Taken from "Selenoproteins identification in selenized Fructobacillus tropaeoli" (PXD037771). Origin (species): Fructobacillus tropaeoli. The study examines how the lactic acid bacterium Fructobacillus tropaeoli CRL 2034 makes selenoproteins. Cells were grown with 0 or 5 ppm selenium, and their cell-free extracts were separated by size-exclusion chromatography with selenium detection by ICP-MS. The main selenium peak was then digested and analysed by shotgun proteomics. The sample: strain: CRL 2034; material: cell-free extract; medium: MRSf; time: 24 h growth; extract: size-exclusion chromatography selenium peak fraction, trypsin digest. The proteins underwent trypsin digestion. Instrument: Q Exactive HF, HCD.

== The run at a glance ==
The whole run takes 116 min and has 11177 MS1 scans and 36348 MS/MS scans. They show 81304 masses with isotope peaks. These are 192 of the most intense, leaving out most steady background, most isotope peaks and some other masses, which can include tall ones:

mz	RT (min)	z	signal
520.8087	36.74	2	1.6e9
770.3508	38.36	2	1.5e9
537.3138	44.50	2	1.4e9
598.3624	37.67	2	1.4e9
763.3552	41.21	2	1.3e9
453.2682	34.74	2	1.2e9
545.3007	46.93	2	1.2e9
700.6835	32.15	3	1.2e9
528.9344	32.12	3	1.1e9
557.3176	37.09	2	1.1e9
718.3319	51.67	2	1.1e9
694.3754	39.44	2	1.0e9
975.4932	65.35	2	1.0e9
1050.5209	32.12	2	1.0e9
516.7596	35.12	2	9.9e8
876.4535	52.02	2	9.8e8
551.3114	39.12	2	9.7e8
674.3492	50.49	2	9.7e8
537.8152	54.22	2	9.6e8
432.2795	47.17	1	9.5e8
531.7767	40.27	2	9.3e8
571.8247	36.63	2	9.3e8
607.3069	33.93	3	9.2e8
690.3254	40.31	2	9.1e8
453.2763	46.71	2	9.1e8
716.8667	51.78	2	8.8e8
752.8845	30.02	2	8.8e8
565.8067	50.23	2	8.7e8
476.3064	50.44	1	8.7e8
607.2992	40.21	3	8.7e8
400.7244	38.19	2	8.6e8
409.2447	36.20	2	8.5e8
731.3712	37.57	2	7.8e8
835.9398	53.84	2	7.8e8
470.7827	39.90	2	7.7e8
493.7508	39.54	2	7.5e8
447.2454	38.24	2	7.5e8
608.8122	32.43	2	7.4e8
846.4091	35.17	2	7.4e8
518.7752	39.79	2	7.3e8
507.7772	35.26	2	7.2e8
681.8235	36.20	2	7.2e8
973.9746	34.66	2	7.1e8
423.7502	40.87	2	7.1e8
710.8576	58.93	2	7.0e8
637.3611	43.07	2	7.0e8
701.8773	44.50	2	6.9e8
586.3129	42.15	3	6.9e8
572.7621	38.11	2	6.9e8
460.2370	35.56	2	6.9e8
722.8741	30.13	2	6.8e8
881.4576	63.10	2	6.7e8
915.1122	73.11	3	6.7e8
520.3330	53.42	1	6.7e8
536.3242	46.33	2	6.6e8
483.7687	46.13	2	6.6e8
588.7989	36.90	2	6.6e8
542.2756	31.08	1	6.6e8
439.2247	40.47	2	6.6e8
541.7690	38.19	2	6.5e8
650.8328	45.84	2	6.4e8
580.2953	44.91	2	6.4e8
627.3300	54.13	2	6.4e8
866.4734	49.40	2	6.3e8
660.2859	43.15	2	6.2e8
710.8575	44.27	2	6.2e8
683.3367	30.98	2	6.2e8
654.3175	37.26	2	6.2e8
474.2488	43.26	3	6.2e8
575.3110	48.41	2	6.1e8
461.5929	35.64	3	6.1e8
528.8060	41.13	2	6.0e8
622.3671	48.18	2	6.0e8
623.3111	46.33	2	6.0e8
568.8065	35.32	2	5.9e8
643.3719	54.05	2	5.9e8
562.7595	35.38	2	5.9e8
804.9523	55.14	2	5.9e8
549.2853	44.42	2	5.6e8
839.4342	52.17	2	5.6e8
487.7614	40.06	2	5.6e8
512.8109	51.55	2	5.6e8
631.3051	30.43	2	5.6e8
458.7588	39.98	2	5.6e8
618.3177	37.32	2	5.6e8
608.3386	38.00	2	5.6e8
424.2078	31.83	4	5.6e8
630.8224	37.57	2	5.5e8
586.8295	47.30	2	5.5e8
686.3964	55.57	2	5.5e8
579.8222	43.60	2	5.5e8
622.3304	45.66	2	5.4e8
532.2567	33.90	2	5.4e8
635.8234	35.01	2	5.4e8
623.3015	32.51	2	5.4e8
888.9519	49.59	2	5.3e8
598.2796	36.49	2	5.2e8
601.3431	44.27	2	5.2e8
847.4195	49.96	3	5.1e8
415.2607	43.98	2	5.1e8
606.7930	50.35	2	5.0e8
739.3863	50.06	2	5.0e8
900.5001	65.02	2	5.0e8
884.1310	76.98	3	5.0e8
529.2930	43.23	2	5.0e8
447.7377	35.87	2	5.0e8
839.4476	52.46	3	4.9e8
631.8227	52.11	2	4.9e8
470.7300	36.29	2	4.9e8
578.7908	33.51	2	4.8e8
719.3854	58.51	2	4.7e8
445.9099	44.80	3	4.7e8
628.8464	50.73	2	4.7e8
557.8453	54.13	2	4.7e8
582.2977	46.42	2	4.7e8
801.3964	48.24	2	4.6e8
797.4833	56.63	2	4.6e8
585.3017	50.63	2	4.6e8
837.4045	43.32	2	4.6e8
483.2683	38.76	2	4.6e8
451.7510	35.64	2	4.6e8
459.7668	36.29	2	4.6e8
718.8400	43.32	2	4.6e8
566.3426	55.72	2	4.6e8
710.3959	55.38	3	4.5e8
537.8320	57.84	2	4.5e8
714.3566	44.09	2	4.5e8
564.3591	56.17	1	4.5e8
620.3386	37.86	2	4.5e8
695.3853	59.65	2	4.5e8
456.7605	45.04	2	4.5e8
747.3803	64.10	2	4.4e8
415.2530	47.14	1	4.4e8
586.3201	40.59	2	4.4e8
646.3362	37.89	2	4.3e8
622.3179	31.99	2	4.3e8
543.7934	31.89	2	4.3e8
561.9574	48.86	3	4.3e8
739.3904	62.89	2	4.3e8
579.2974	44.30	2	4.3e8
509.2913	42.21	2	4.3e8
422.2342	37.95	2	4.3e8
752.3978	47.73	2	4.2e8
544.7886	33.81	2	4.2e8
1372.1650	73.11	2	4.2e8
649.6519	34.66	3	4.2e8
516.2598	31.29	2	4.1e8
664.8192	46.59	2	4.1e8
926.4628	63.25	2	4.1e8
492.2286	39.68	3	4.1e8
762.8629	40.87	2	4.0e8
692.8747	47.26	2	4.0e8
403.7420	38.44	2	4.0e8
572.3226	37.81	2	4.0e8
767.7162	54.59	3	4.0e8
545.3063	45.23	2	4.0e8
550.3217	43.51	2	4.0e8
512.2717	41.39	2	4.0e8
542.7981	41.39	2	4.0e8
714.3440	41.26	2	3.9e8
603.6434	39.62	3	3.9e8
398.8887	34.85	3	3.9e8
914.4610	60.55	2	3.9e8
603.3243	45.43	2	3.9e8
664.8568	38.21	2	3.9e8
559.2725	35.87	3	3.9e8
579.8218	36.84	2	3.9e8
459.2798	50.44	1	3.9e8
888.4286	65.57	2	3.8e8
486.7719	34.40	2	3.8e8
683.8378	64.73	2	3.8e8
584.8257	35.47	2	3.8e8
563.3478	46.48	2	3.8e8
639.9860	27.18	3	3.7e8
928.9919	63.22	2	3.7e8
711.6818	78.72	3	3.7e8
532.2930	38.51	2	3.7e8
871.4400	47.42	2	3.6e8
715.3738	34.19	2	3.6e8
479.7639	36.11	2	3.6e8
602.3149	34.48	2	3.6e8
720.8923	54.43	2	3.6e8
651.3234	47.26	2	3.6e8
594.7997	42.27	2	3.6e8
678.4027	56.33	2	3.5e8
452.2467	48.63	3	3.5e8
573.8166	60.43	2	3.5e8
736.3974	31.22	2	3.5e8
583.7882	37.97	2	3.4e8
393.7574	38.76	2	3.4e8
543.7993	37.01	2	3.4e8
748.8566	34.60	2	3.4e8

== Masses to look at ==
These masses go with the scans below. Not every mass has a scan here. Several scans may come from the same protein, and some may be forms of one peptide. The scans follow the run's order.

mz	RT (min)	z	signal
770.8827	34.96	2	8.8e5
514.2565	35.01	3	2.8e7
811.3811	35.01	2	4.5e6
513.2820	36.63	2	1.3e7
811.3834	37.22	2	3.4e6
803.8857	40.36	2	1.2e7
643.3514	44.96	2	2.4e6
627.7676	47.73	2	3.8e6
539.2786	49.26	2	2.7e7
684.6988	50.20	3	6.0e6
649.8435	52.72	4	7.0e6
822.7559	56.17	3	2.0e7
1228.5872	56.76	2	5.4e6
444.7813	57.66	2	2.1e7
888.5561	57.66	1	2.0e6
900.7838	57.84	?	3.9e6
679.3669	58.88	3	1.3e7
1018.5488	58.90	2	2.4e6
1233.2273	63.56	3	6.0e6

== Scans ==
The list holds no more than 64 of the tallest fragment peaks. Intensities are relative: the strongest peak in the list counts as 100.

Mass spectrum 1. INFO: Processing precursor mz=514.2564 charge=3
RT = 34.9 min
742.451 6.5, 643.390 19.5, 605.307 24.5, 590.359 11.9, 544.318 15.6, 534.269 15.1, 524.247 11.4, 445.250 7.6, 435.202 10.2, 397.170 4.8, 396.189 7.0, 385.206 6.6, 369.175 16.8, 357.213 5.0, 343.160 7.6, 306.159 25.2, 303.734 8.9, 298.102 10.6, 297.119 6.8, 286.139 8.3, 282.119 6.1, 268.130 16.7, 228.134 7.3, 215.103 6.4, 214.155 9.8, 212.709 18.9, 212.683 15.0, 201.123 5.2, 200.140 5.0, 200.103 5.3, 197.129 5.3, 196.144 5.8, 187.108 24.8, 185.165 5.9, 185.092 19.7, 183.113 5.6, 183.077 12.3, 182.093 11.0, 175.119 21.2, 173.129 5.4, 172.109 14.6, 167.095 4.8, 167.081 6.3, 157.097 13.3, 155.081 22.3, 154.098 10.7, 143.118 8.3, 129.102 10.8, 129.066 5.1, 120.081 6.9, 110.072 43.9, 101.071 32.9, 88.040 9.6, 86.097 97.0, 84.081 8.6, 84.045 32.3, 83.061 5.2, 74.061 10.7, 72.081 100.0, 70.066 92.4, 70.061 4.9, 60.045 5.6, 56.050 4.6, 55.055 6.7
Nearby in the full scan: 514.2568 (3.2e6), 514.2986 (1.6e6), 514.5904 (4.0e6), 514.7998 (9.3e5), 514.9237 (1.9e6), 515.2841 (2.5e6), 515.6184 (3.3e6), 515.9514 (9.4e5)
Peptide call: QADVQISGHAVEMR
Estimated probability: 0.90
From: biotin carboxylase (FTRO_0041150, A0A3F3H192)
Peak annotations: 175.119 y1; 306.159 y2; 435.202 y3; 534.269 y4; 605.307 y5; 200.103 b2; 182.093 b2-H2O; 183.077 b2-NH3; 297.119 b3-H2O; 298.102 b3-NH3; 396.189 b4-H2O; 397.170 b4-NH3; 524.247 b5-H2O; 101.071 a1; 172.109 a2; 173.129 internal-IS-CO; 183.113 internal-IS-H2O; 187.108 internal-DV-CO; 200.140 internal-VQ-CO; 201.123 internal-IS; 215.103 internal-DV; 228.134 internal-VQ; 282.119 internal-SGH; 286.139 internal-ADV; 343.160 internal-DVQ; 60.045 immonium S; 72.081 immonium V; 84.045 immonium E-H2O; 86.097 immonium L/I; 88.040 immonium D; 110.072 immonium H

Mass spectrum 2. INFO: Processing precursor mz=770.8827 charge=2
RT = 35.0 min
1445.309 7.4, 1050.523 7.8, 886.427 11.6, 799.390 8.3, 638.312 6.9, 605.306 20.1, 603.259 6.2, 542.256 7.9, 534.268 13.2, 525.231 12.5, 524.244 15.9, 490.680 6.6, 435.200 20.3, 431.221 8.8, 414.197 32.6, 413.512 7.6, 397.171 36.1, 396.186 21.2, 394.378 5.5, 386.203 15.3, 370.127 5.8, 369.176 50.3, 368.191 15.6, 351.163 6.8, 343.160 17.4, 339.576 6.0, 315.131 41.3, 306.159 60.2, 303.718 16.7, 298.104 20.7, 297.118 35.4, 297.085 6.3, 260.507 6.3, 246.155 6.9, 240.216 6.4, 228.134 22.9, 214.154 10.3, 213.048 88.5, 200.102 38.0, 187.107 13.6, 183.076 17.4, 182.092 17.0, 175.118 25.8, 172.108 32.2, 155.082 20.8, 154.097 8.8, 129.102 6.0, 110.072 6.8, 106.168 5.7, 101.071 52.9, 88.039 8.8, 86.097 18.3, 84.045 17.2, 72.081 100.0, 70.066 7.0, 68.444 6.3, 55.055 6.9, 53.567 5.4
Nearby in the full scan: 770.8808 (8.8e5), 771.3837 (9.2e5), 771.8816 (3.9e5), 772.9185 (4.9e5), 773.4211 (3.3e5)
Same neutral mass as scan 1, at another charge and at about the same time. Recurring here: scan 1's b2, y1, y2, y3, y4 and y5.
Peptide call: QADVQISGHAVEMR
Estimated probability: 0.99
From: biotin carboxylase (FTRO_0041150, A0A3F3H192)
Peak annotations: 175.118 y1; 306.159 y2; 435.200 y3; 534.268 y4; 605.306 y5; 200.102 b2; 315.131 b3; 414.197 b4; 542.256 b5; 799.390 b8; 182.092 b2-H2O; 183.076 b2-NH3; 297.118 b3-H2O; 298.104 b3-NH3; 396.186 b4-H2O; 397.171 b4-NH3; 524.244 b5-H2O; 525.231 b5-NH3; 638.312 b6-NH3; 101.071 a1; 172.108 a2; 386.203 a4; 228.134 internal-VQ; 343.160 internal-DVQ; 72.081 immonium V; 84.045 immonium E-H2O; 86.097 immonium L/I; 88.039 immonium D; 110.072 immonium H

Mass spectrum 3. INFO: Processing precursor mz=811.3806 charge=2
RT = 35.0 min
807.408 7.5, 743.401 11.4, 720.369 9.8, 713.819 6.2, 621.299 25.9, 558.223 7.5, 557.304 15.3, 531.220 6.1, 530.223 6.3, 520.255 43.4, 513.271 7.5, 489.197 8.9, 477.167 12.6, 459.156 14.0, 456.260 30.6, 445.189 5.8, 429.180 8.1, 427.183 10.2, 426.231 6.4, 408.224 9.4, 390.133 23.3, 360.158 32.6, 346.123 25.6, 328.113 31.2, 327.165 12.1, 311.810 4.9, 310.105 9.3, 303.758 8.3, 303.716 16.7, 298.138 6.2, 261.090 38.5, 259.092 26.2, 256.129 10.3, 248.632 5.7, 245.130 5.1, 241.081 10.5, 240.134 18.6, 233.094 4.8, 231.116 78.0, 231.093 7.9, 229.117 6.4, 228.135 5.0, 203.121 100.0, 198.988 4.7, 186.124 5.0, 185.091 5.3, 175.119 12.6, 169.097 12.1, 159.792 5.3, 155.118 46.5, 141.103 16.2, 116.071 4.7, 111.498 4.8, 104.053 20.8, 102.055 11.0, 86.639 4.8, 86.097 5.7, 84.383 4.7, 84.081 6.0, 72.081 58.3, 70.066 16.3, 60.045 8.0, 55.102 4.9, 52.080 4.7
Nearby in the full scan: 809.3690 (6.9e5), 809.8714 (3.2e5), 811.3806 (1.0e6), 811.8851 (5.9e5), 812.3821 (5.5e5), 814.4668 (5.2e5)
Peptide call: VMEESPAASVTPTM[+15.9949]R
Estimated probability: 0.99
From: biotin carboxylase (FTRO_0041150, A0A3F3H192)
Peak annotations: 175.119 y1; 520.255 y4; 621.299 y5; 720.369 y6; 807.408 y7; 231.116 b2; 360.158 b3; 489.197 b4; 557.304 y5-CH4SO; 743.401 y7-CH4SO; 558.223 b5-H2O; 203.121 a2; 141.103 internal-PA-CO; 169.097 internal-PA; 185.091 internal-SP; 233.094 internal-ME-CO; 240.134 internal-PAA; 241.081 internal-EE-H2O; 256.129 internal-SPA; 259.092 internal-EE; 261.090 internal-ME; 327.165 internal-SPAA; 328.113 internal-EES-H2O; 346.123 internal-EES; 390.133 internal-MEE; 426.231 internal-PAASV; 477.167 internal-MEES; 60.045 immonium S; 70.066 immonium P; 72.081 immonium V; 102.055 immonium E; 104.053 immonium M

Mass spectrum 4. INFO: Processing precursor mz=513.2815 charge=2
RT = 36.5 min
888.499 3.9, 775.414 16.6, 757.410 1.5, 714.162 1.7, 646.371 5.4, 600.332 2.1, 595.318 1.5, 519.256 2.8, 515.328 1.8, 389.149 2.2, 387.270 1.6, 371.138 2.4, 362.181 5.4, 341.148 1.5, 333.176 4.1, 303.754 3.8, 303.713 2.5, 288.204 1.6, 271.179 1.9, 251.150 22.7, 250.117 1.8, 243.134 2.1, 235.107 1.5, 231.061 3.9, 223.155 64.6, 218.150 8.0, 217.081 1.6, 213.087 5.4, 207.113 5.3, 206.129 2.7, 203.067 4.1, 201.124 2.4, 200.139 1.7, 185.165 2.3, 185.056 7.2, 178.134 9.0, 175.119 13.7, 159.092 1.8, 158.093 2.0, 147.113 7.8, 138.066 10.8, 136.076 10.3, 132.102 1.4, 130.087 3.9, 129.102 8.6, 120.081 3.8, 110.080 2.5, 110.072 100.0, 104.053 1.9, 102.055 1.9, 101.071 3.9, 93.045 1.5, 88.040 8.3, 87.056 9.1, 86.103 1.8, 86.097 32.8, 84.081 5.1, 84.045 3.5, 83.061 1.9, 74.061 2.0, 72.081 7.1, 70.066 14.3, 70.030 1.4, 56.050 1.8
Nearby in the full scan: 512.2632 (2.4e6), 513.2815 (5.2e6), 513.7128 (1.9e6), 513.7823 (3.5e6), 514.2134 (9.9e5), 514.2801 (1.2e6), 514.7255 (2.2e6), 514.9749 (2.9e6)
Peptide call: HIEMQVIR
Estimated probability: 0.99
From: biotin carboxylase (FTRO_0041150, A0A3F3H192)
Peak annotations: 175.119 y1; 288.204 y2; 387.270 y3; 515.328 y4; 646.371 y5; 775.414 y6; 888.499 y7; 251.150 b2; 158.093 y1-NH3; 271.179 y2-NH3; 757.410 y6-H2O; 362.181 b3-H2O; 223.155 a2; 243.134 internal-IE; 371.138 internal-EMQ-H2O; 389.149 internal-EMQ; 72.081 immonium V; 84.045 immonium E-H2O; 86.097 immonium L/I; 101.071 immonium Q; 102.055 immonium E; 104.053 immonium M; 110.072 immonium H

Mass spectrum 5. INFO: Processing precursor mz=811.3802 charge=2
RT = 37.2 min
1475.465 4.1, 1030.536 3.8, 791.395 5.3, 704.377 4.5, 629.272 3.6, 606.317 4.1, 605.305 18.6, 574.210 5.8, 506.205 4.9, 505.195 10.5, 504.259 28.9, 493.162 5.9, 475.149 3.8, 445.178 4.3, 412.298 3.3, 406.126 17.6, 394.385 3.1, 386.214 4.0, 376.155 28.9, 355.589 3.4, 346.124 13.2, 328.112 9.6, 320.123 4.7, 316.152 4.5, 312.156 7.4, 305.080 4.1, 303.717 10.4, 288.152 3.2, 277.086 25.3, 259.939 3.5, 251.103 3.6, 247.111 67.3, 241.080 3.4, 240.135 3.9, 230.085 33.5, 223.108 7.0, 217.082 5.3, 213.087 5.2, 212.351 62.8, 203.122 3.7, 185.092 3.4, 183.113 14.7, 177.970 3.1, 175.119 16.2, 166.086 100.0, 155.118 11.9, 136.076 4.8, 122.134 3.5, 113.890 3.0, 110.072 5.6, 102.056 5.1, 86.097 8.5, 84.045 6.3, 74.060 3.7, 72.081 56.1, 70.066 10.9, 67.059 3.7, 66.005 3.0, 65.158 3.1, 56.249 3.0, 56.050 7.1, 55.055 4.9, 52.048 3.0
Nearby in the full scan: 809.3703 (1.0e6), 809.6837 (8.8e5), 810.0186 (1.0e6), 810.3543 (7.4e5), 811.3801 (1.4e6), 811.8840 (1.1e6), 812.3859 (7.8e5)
Peptide call: VM[+15.9949]EESPAASVTPTMR
Estimated probability: 0.99
From: biotin carboxylase (FTRO_0041150, A0A3F3H192)
Peak annotations: 175.119 y1; 504.259 y4; 605.305 y5; 704.377 y6; 1030.536 y10; 247.111 b2; 376.155 b3; 505.195 b4; 183.113 b2-CH4SO; 312.156 b3-CH4SO; 574.210 b5-H2O; 240.135 internal-PAA; 328.112 internal-EES-H2O; 346.124 internal-EES; 406.126 internal-M[+15.9949]EE; 493.162 internal-M[+15.9949]EES; 70.066 immonium P; 72.081 immonium V; 74.060 immonium T; 84.045 immonium E-H2O; 102.056 immonium E

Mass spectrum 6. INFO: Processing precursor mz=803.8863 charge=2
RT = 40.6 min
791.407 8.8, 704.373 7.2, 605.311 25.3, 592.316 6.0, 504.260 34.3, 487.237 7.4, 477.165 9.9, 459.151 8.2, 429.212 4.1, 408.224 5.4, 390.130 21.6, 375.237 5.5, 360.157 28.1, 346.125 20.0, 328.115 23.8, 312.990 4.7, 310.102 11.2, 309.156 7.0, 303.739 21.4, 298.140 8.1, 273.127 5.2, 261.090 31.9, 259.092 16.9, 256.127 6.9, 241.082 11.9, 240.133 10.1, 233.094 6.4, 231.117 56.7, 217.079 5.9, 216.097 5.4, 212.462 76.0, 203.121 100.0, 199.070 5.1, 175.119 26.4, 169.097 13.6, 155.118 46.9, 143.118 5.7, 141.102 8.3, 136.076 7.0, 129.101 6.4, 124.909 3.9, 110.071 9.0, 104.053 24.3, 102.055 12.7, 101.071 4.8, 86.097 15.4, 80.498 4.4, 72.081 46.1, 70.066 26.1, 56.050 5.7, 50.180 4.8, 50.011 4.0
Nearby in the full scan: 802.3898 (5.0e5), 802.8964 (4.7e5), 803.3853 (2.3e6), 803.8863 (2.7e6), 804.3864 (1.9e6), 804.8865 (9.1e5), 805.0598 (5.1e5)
Peptide call: VMEESPAASVTPTMR with an M+1 precursor
Estimated probability: 0.99
From: biotin carboxylase (FTRO_0041150, A0A3F3H192)
Peak annotations: 175.119 y1; 504.260 y4; 605.311 y5; 704.373 y6; 791.407 y7; 231.117 b2; 360.157 b3; 487.237 y4-NH3; 203.121 a2; 141.102 internal-PA-CO; 169.097 internal-PA; 233.094 internal-TM; 240.133 internal-PAA; 241.082 internal-EE-H2O; 256.127 internal-SPA; 259.092 internal-EE; 261.090 internal-ME; 328.115 internal-EES-H2O; 346.125 internal-EES; 390.130 internal-MEE; 477.165 internal-MEES; 70.066 immonium P; 72.081 immonium V; 102.055 immonium E; 104.053 immonium M

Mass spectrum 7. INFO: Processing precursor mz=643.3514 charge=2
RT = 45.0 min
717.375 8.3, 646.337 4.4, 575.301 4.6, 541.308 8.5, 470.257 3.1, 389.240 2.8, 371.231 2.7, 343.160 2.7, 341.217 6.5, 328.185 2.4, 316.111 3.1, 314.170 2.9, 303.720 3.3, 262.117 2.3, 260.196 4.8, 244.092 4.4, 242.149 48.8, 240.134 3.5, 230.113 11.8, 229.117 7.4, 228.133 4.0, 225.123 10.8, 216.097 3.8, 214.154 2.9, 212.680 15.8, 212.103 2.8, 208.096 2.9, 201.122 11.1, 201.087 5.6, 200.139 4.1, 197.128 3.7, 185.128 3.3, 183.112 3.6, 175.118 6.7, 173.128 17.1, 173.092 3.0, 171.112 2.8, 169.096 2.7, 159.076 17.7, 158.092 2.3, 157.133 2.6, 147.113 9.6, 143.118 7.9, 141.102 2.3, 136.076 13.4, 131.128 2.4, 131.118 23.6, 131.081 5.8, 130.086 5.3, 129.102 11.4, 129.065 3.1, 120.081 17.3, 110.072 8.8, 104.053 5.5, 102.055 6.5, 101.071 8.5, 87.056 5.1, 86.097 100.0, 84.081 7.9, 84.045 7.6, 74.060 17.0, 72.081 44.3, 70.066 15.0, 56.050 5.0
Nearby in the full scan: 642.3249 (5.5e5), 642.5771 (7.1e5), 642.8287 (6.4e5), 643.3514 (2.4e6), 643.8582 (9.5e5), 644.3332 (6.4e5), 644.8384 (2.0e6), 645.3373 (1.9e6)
Peptide call: LQVEVAAGEELK
Estimated probability: 0.99
From: biotin carboxylase (FTRO_0041150, A0A3F3H192)
Peak annotations: 147.113 y1; 260.196 y2; 389.240 y3; 575.301 y5; 646.337 y6; 717.375 y7; 242.149 b2; 341.217 b3; 470.257 b4; 129.102 y1-H2O; 130.086 y1-NH3; 371.231 y3-H2O; 225.123 b2-NH3; 214.154 a2; 129.065 internal-AG; 143.118 internal-VA-CO; 171.112 internal-VA; 200.139 internal-QV-CO; 201.122 internal-VE-CO; 228.133 internal-QV; 229.117 internal-VE; 316.111 internal-GEE; 328.185 internal-VEV; 72.081 immonium V; 84.045 immonium E-H2O; 84.081 immonium K-NH3; 86.097 immonium L/I; 101.071 immonium Q; 102.055 immonium E

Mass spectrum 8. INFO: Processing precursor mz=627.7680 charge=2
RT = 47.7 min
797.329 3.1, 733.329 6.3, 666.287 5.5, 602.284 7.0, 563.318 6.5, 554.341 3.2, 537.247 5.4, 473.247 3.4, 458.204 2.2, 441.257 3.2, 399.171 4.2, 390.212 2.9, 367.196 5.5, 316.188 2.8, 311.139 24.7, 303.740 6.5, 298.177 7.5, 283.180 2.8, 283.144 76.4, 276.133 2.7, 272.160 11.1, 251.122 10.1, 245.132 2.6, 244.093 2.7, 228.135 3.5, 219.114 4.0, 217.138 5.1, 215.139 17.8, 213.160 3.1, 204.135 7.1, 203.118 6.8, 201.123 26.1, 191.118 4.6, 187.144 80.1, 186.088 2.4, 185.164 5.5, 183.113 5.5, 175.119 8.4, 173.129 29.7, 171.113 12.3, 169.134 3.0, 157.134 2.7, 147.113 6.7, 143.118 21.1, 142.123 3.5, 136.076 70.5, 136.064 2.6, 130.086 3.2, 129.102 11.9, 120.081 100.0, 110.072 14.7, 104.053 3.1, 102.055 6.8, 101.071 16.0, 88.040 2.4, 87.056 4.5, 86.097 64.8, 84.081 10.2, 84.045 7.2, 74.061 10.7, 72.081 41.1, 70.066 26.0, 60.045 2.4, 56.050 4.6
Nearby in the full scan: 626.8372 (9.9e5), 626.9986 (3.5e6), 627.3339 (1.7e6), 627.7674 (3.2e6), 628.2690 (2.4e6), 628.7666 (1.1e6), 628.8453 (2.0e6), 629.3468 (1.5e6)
Peptide call: FYFMEM[+15.9949]NTR
Estimated probability: 0.99
From: biotin carboxylase (FTRO_0041150, A0A3F3H192)
Peak annotations: 175.119 y1; 390.212 y3; 537.247 y4; 666.287 y5; 797.329 y6; 399.171 y6²⁺; 311.139 b2; 458.204 b3; 473.247 y4-CH4SO; 733.329 y6-CH4SO; 283.144 a2; 74.061 immonium T; 84.045 immonium E-H2O; 87.056 immonium N; 102.055 immonium E; 104.053 immonium M; 120.081 immonium F; 136.076 immonium Y

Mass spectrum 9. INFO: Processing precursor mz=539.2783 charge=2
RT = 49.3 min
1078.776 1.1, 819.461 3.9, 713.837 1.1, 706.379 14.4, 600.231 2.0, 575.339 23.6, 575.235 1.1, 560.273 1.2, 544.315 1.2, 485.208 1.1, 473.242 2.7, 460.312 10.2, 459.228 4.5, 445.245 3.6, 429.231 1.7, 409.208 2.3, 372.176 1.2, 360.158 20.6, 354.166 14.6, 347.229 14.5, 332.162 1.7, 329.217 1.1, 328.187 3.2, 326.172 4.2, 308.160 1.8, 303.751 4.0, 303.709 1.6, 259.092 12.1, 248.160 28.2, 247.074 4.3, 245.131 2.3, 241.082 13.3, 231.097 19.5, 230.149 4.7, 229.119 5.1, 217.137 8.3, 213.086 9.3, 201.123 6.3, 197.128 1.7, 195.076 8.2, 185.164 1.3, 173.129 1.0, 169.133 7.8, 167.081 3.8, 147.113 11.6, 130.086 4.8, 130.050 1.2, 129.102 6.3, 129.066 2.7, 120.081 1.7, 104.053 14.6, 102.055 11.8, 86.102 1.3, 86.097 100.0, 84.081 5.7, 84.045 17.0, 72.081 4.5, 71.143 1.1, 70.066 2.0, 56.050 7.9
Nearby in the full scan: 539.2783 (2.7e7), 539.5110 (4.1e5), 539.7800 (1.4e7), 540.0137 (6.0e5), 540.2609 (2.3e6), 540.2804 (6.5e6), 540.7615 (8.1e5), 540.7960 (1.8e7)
Peptide call: EELMDIVTK
Estimated probability: 0.99
From: biotin carboxylase (FTRO_0041150, A0A3F3H192)
Peak annotations: 147.113 y1; 248.160 y2; 347.229 y3; 460.312 y4; 575.339 y5; 706.379 y6; 819.461 y7; 259.092 b2; 372.176 b3; 129.102 y1-H2O; 130.086 y1-NH3; 230.149 y2-H2O; 329.217 y3-H2O; 241.082 b2-H2O; 354.166 b3-H2O; 485.208 b4-H2O; 600.231 b5-H2O; 102.055 a1; 231.097 a2; 173.129 internal-VT-CO; 201.123 internal-VT; 217.137 internal-LM-CO; 229.119 internal-DI; 245.131 internal-LM; 247.074 internal-MD; 328.187 internal-DIV; 360.158 internal-LMD; 429.231 internal-DIVT; 459.228 internal-MDIV; 473.242 internal-LMDI; 72.081 immonium V; 84.045 immonium E-H2O; 84.081 immonium K-NH3; 86.097 immonium L/I; 104.053 immonium M

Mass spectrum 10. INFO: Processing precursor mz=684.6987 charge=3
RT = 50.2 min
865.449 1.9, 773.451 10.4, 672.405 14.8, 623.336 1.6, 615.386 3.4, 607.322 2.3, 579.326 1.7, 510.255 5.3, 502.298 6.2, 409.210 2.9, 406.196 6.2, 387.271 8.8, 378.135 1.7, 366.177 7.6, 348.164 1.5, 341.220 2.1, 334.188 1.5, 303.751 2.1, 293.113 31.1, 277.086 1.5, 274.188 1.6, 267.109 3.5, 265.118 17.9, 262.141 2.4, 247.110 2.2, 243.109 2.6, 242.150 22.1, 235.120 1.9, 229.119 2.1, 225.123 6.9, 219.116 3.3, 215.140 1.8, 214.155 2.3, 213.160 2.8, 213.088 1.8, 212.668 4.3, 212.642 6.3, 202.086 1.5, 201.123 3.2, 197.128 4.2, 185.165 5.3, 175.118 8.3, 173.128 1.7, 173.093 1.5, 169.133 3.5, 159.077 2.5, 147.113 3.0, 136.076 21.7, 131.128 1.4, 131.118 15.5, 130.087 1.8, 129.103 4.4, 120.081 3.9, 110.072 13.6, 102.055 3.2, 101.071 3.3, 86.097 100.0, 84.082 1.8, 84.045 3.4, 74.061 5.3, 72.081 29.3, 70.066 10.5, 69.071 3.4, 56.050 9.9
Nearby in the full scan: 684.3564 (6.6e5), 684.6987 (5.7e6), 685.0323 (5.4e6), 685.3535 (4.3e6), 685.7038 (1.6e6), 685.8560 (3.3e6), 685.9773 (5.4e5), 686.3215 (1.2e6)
Peptide call: IQVEHPVTEM[+15.9949]VTGLDLVR
Estimated probability: 0.99
From: biotin carboxylase (FTRO_0041150, A0A3F3H192)
Peak annotations: 175.118 y1; 274.188 y2; 387.271 y3; 502.298 y4; 615.386 y5; 672.405 y6; 773.451 y7; 242.150 b2; 341.220 b3; 607.322 b5; 225.123 b2-NH3; 214.155 a2; 579.326 a5; 159.077 internal-TG; 169.133 internal-PV-CO; 173.128 internal-VT-CO; 185.165 internal-LV-CO; 197.128 internal-PV; 201.123 internal-VT; 213.160 internal-LV; 219.116 internal-M[+15.9949]V-CO; 229.119 internal-VE; 235.120 internal-HP; 247.110 internal-M[+15.9949]V; 267.109 internal-EH; 277.086 internal-EM[+15.9949]; 334.188 internal-HPV; 348.164 internal-VEH-H2O; 366.177 internal-VEH; 378.135 internal-TEM[+15.9949]; 70.066 immonium P; 72.081 immonium V; 74.061 immonium T; 84.045 immonium E-H2O; 86.097 immonium L/I; 101.071 immonium Q; 102.055 immonium E; 110.072 immonium H

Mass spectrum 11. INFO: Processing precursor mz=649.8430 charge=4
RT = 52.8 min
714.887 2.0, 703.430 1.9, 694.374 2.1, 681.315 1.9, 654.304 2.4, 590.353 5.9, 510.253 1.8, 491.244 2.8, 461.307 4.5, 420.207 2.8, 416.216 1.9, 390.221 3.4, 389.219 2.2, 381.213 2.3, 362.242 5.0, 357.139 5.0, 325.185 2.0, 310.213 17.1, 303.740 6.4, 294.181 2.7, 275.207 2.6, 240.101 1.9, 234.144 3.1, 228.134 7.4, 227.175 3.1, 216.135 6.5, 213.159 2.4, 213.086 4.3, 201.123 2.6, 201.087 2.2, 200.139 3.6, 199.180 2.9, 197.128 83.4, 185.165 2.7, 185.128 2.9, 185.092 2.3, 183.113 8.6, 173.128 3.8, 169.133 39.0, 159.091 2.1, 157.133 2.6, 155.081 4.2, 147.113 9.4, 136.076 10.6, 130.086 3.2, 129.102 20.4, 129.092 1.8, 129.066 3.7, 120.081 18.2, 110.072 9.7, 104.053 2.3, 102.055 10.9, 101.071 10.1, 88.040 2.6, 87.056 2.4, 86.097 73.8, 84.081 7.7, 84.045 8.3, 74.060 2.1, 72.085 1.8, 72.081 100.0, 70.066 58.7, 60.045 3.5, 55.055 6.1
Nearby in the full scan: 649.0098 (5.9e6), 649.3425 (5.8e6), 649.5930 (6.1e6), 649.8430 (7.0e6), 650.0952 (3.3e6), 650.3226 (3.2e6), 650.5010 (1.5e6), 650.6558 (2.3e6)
Peptide call: AGVPVIPGSDGYIHNVDEAIEVSKK with an M+2 precursor
Estimated probability: 0.90
From: biotin carboxylase (FTRO_0041150, A0A3F3H192)
Peak annotations: 147.113 y1; 74.060 y1²⁺; 275.207 y2; 362.242 y3; 461.307 y4; 590.353 y5; 703.430 y6; 129.066 b2; 228.134 b3; 325.185 b4; 129.102 y1-H2O; 130.086 y1-NH3; 101.071 a2; 200.139 a3; 155.081 internal-PG; 157.133 internal-AI-CO; 169.133 internal-VP-CO; 185.128 internal-AI; 185.165 internal-VI-CO; 197.128 internal-VP; 201.087 internal-EA; 213.159 internal-VI; 216.135 internal-SK; 310.213 internal-PVI; 357.139 internal-PGSD; 60.045 immonium S; 70.066 immonium P; 72.081 immonium V; 84.045 immonium E-H2O; 84.081 immonium K-NH3; 86.097 immonium L/I; 87.056 immonium N; 88.040 immonium D; 102.055 immonium E; 110.072 immonium H; 136.076 immonium Y

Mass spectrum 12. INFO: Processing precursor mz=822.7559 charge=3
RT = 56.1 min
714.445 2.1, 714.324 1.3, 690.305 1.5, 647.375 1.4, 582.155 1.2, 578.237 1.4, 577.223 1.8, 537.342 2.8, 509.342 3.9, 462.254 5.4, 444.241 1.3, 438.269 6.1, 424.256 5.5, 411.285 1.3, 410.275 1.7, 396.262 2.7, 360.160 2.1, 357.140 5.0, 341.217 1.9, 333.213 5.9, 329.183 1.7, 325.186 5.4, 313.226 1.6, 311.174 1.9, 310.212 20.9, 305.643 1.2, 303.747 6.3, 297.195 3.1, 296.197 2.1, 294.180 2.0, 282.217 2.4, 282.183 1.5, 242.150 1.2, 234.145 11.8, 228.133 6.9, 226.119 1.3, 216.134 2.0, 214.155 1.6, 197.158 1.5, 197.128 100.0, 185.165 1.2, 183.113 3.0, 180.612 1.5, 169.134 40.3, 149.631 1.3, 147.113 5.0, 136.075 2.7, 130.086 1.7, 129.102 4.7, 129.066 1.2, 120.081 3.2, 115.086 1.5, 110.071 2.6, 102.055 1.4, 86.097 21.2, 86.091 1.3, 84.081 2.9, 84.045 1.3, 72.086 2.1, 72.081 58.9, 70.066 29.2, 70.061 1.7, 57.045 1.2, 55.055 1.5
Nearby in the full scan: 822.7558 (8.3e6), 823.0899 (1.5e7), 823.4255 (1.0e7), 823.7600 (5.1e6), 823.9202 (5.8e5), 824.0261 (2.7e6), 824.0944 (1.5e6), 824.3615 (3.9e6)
Peptide call: AGVPVIPGSDGYIHNVDEAIEVSK
Estimated probability: 0.90
From: biotin carboxylase (FTRO_0041150, A0A3F3H192)
Peak annotations: 147.113 y1; 234.145 y2; 333.213 y3; 462.254 y4; 129.066 b2; 228.133 b3; 325.186 b4; 424.256 b5; 537.342 b6; 129.102 y1-H2O; 130.086 y1-NH3; 216.134 y2-H2O; 444.241 y4-H2O; 396.262 a5; 509.342 a6; 296.197 internal-VPV; 310.212 internal-PVI; 357.140 internal-PGSD; 577.223 internal-PGSDGY; 70.066 immonium P; 72.081 immonium V; 84.045 immonium E-H2O; 84.081 immonium K-NH3; 86.097 immonium L/I; 102.055 immonium E; 110.071 immonium H; 136.075 immonium Y

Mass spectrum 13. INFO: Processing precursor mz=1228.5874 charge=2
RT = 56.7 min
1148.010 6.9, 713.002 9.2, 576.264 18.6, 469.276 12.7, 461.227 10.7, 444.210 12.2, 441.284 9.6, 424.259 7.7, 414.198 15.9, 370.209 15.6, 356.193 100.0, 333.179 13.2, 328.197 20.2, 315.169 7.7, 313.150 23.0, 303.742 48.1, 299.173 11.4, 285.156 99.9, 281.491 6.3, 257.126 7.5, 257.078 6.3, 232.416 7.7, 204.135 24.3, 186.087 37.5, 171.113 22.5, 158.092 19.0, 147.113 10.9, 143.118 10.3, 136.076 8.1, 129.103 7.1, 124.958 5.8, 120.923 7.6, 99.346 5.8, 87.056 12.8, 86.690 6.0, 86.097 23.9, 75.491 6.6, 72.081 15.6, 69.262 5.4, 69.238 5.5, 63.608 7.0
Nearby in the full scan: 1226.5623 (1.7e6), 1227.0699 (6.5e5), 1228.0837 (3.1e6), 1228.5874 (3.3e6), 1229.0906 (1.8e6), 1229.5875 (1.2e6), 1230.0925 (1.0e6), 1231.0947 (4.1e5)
Peptide call: AVNAIDYENTGTIEFLQDQEGK with an M+1 precursor
Estimated probability: 0.90
From: biotin carboxylase (FTRO_0041150, A0A3F3H192)
Peak annotations: 147.113 y1; 204.135 y2; 333.179 y3; 576.264 y5; 171.113 b2; 285.156 b3; 356.193 b4; 469.276 b5; 129.103 y1-H2O; 315.169 y3-H2O; 444.210 y4-NH3; 143.118 a2; 328.197 a4; 441.284 a5; 158.092 internal-NA-CO; 186.087 internal-NA; 299.173 internal-NAI; 414.198 internal-NAID; 72.081 immonium V; 86.097 immonium L/I; 87.056 immonium N; 136.076 immonium Y

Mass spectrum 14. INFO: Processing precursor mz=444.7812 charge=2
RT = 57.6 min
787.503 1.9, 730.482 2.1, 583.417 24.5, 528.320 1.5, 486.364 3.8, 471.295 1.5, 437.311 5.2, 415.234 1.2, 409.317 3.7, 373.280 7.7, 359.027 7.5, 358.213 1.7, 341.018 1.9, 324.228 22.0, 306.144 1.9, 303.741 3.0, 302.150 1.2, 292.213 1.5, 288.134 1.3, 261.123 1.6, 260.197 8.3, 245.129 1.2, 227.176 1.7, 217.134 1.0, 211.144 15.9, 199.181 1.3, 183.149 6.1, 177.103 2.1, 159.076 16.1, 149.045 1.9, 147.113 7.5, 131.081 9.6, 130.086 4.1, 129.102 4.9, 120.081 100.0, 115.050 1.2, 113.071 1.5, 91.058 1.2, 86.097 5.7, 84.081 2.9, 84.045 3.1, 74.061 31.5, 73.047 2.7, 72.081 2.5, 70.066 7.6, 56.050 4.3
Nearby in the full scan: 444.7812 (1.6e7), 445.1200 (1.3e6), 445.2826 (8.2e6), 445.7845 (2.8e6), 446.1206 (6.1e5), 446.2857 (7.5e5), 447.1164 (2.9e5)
Peptide call: TGFPLLLK
Estimated probability: 0.99
From: biotin carboxylase (FTRO_0041150, A0A3F3H192)
Peak annotations: 147.113 y1; 260.197 y2; 373.280 y3; 486.364 y4; 583.417 y5; 292.213 y5²⁺; 730.482 y6; 787.503 y7; 159.076 b2; 306.144 b3; 129.102 y1-H2O; 130.086 y1-NH3; 288.134 b3-H2O; 74.061 a1; 131.081 a2; 183.149 internal-PL-CO; 199.181 internal-LL-CO; 211.144 internal-PL; 217.134 internal-FP-CO; 227.176 internal-LL; 245.129 internal-FP; 302.150 internal-GFP; 324.228 internal-PLL; 358.213 internal-FPL; 415.234 internal-GFPL; 437.311 internal-PLLL; 471.295 internal-FPLL; 70.066 immonium P; 84.081 immonium K-NH3; 86.097 immonium L/I; 120.081 immonium F

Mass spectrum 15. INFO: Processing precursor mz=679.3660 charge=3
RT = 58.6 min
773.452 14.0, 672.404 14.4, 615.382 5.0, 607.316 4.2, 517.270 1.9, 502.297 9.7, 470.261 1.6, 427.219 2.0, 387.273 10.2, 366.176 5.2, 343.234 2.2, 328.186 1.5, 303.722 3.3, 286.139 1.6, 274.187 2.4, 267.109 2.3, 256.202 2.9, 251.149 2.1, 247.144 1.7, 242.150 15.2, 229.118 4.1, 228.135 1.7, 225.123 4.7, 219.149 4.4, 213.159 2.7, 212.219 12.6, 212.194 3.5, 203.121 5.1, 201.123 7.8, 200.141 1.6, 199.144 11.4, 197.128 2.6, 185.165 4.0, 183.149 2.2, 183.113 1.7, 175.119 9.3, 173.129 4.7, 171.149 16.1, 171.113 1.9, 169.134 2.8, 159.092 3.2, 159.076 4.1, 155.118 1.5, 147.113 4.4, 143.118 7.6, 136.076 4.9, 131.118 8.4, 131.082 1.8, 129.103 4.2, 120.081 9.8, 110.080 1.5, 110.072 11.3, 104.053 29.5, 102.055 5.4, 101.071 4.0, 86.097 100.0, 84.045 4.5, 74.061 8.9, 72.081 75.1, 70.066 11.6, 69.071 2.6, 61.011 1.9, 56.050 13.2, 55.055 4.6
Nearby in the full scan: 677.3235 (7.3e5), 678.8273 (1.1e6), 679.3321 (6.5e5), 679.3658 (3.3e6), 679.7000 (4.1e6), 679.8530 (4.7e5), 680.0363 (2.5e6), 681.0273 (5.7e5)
Relative to scan 10, the neutral mass is about 16.00 Da lighter. The peaks in common include scan 10's b5, y1, y2, y3, y4, y5, y6 and y7.
Peptide call: IQVEHPVTEMVTGLDLVR
Estimated probability: 0.99
From: biotin carboxylase (FTRO_0041150, A0A3F3H192)
Peak annotations: 175.119 y1; 274.187 y2; 387.273 y3; 502.297 y4; 615.382 y5; 672.404 y6; 773.452 y7; 242.150 b2; 470.261 b4; 607.316 b5; 517.270 b9²⁺; 225.123 b2-NH3; 131.082 internal-TG-CO; 143.118 internal-GL-CO; 159.076 internal-TG; 169.134 internal-PV-CO; 171.113 internal-GL; 173.129 internal-VT-CO; 183.113 internal-VT-H2O; 185.165 internal-LV-CO; 197.128 internal-PV; 200.141 internal-QV-CO; 201.123 internal-VT; 213.159 internal-LV; 228.135 internal-QV; 229.118 internal-VE; 267.109 internal-EH; 286.139 internal-GLD; 328.186 internal-DLV; 366.176 internal-VEH; 427.219 internal-PVTE; 70.066 immonium P; 72.081 immonium V; 74.061 immonium T; 84.045 immonium E-H2O; 86.097 immonium L/I; 101.071 immonium Q; 102.055 immonium E; 104.053 immonium M; 110.072 immonium H

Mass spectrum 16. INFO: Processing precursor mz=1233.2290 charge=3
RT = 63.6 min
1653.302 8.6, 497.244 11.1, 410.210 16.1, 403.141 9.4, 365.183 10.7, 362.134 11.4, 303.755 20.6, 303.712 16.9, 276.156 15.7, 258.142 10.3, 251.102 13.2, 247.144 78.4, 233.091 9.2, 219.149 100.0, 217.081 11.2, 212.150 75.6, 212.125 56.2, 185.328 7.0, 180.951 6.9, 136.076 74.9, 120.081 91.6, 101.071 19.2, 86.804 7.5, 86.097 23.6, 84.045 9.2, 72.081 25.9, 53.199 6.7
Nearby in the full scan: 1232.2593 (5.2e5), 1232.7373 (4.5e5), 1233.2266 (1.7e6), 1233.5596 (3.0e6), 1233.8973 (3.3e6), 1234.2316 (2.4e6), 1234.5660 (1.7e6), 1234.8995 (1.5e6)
Peptide call: FVYSEGELAENFINAQSEAQLSYGDDHMYIEK
Estimated probability: 0.60
From: biotin carboxylase (FTRO_0041150, A0A3F3H192), if the peptide is right
Peak annotations: 276.156 y2; 247.144 b2; 410.210 b3; 497.244 b4; 258.142 y2-H2O; 219.149 a2; 217.081 internal-SE; 233.091 internal-YS-H2O; 251.102 internal-YS; 72.081 immonium V; 84.045 immonium E-H2O; 86.097 immonium L/I; 101.071 immonium Q; 120.081 immonium F; 136.076 immonium Y

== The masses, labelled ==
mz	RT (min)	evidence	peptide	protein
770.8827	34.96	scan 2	QADVQISGHAVEMR	biotin carboxylase (A0A3F3H192)
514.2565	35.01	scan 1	QADVQISGHAVEMR	biotin carboxylase (A0A3F3H192)
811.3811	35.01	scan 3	VMEESPAASVTPTM[+15.9949]R	biotin carboxylase (A0A3F3H192)
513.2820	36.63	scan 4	HIEMQVIR	biotin carboxylase (A0A3F3H192)
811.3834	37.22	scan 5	VM[+15.9949]EESPAASVTPTMR	biotin carboxylase (A0A3F3H192)
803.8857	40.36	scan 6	VMEESPAASVTPTMR with an M+1 precursor	biotin carboxylase (A0A3F3H192)
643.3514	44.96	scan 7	LQVEVAAGEELK	biotin carboxylase (A0A3F3H192)
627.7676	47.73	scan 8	FYFMEM[+15.9949]NTR	biotin carboxylase (A0A3F3H192)
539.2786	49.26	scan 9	EELMDIVTK	biotin carboxylase (A0A3F3H192)
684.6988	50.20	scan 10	IQVEHPVTEM[+15.9949]VTGLDLVR	biotin carboxylase (A0A3F3H192)
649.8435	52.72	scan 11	AGVPVIPGSDGYIHNVDEAIEVSKK with an M+2 precursor	biotin carboxylase (A0A3F3H192)
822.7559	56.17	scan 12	AGVPVIPGSDGYIHNVDEAIEVSK	biotin carboxylase (A0A3F3H192)
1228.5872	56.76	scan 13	AVNAIDYENTGTIEFLQDQEGK with an M+1 precursor	biotin carboxylase (A0A3F3H192)
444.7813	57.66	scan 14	TGFPLLLK	biotin carboxylase (A0A3F3H192)
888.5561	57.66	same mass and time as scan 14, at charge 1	TGFPLLLK	biotin carboxylase (A0A3F3H192)
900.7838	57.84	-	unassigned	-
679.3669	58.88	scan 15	IQVEHPVTEMVTGLDLVR	biotin carboxylase (A0A3F3H192)
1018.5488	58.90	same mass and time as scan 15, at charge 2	IQVEHPVTEMVTGLDLVR	biotin carboxylase (A0A3F3H192)
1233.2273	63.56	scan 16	FVYSEGELAENFINAQSEAQLSYGDDHMYIEK (uncertain)	biotin carboxylase (A0A3F3H192), if the peptide is right

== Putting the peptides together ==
- Scans 1, 2, 3, 4, 5, 6, 7, 8, 9, 10, 11, 12, 13, 14 and 15: 11 peptides of biotin carboxylase (FTRO_0041150, A0A3F3H192). These scans cover residues 126-158, 208-215, 238-322 and 325-338 of its 460 residues. Scan 16 may belong here too.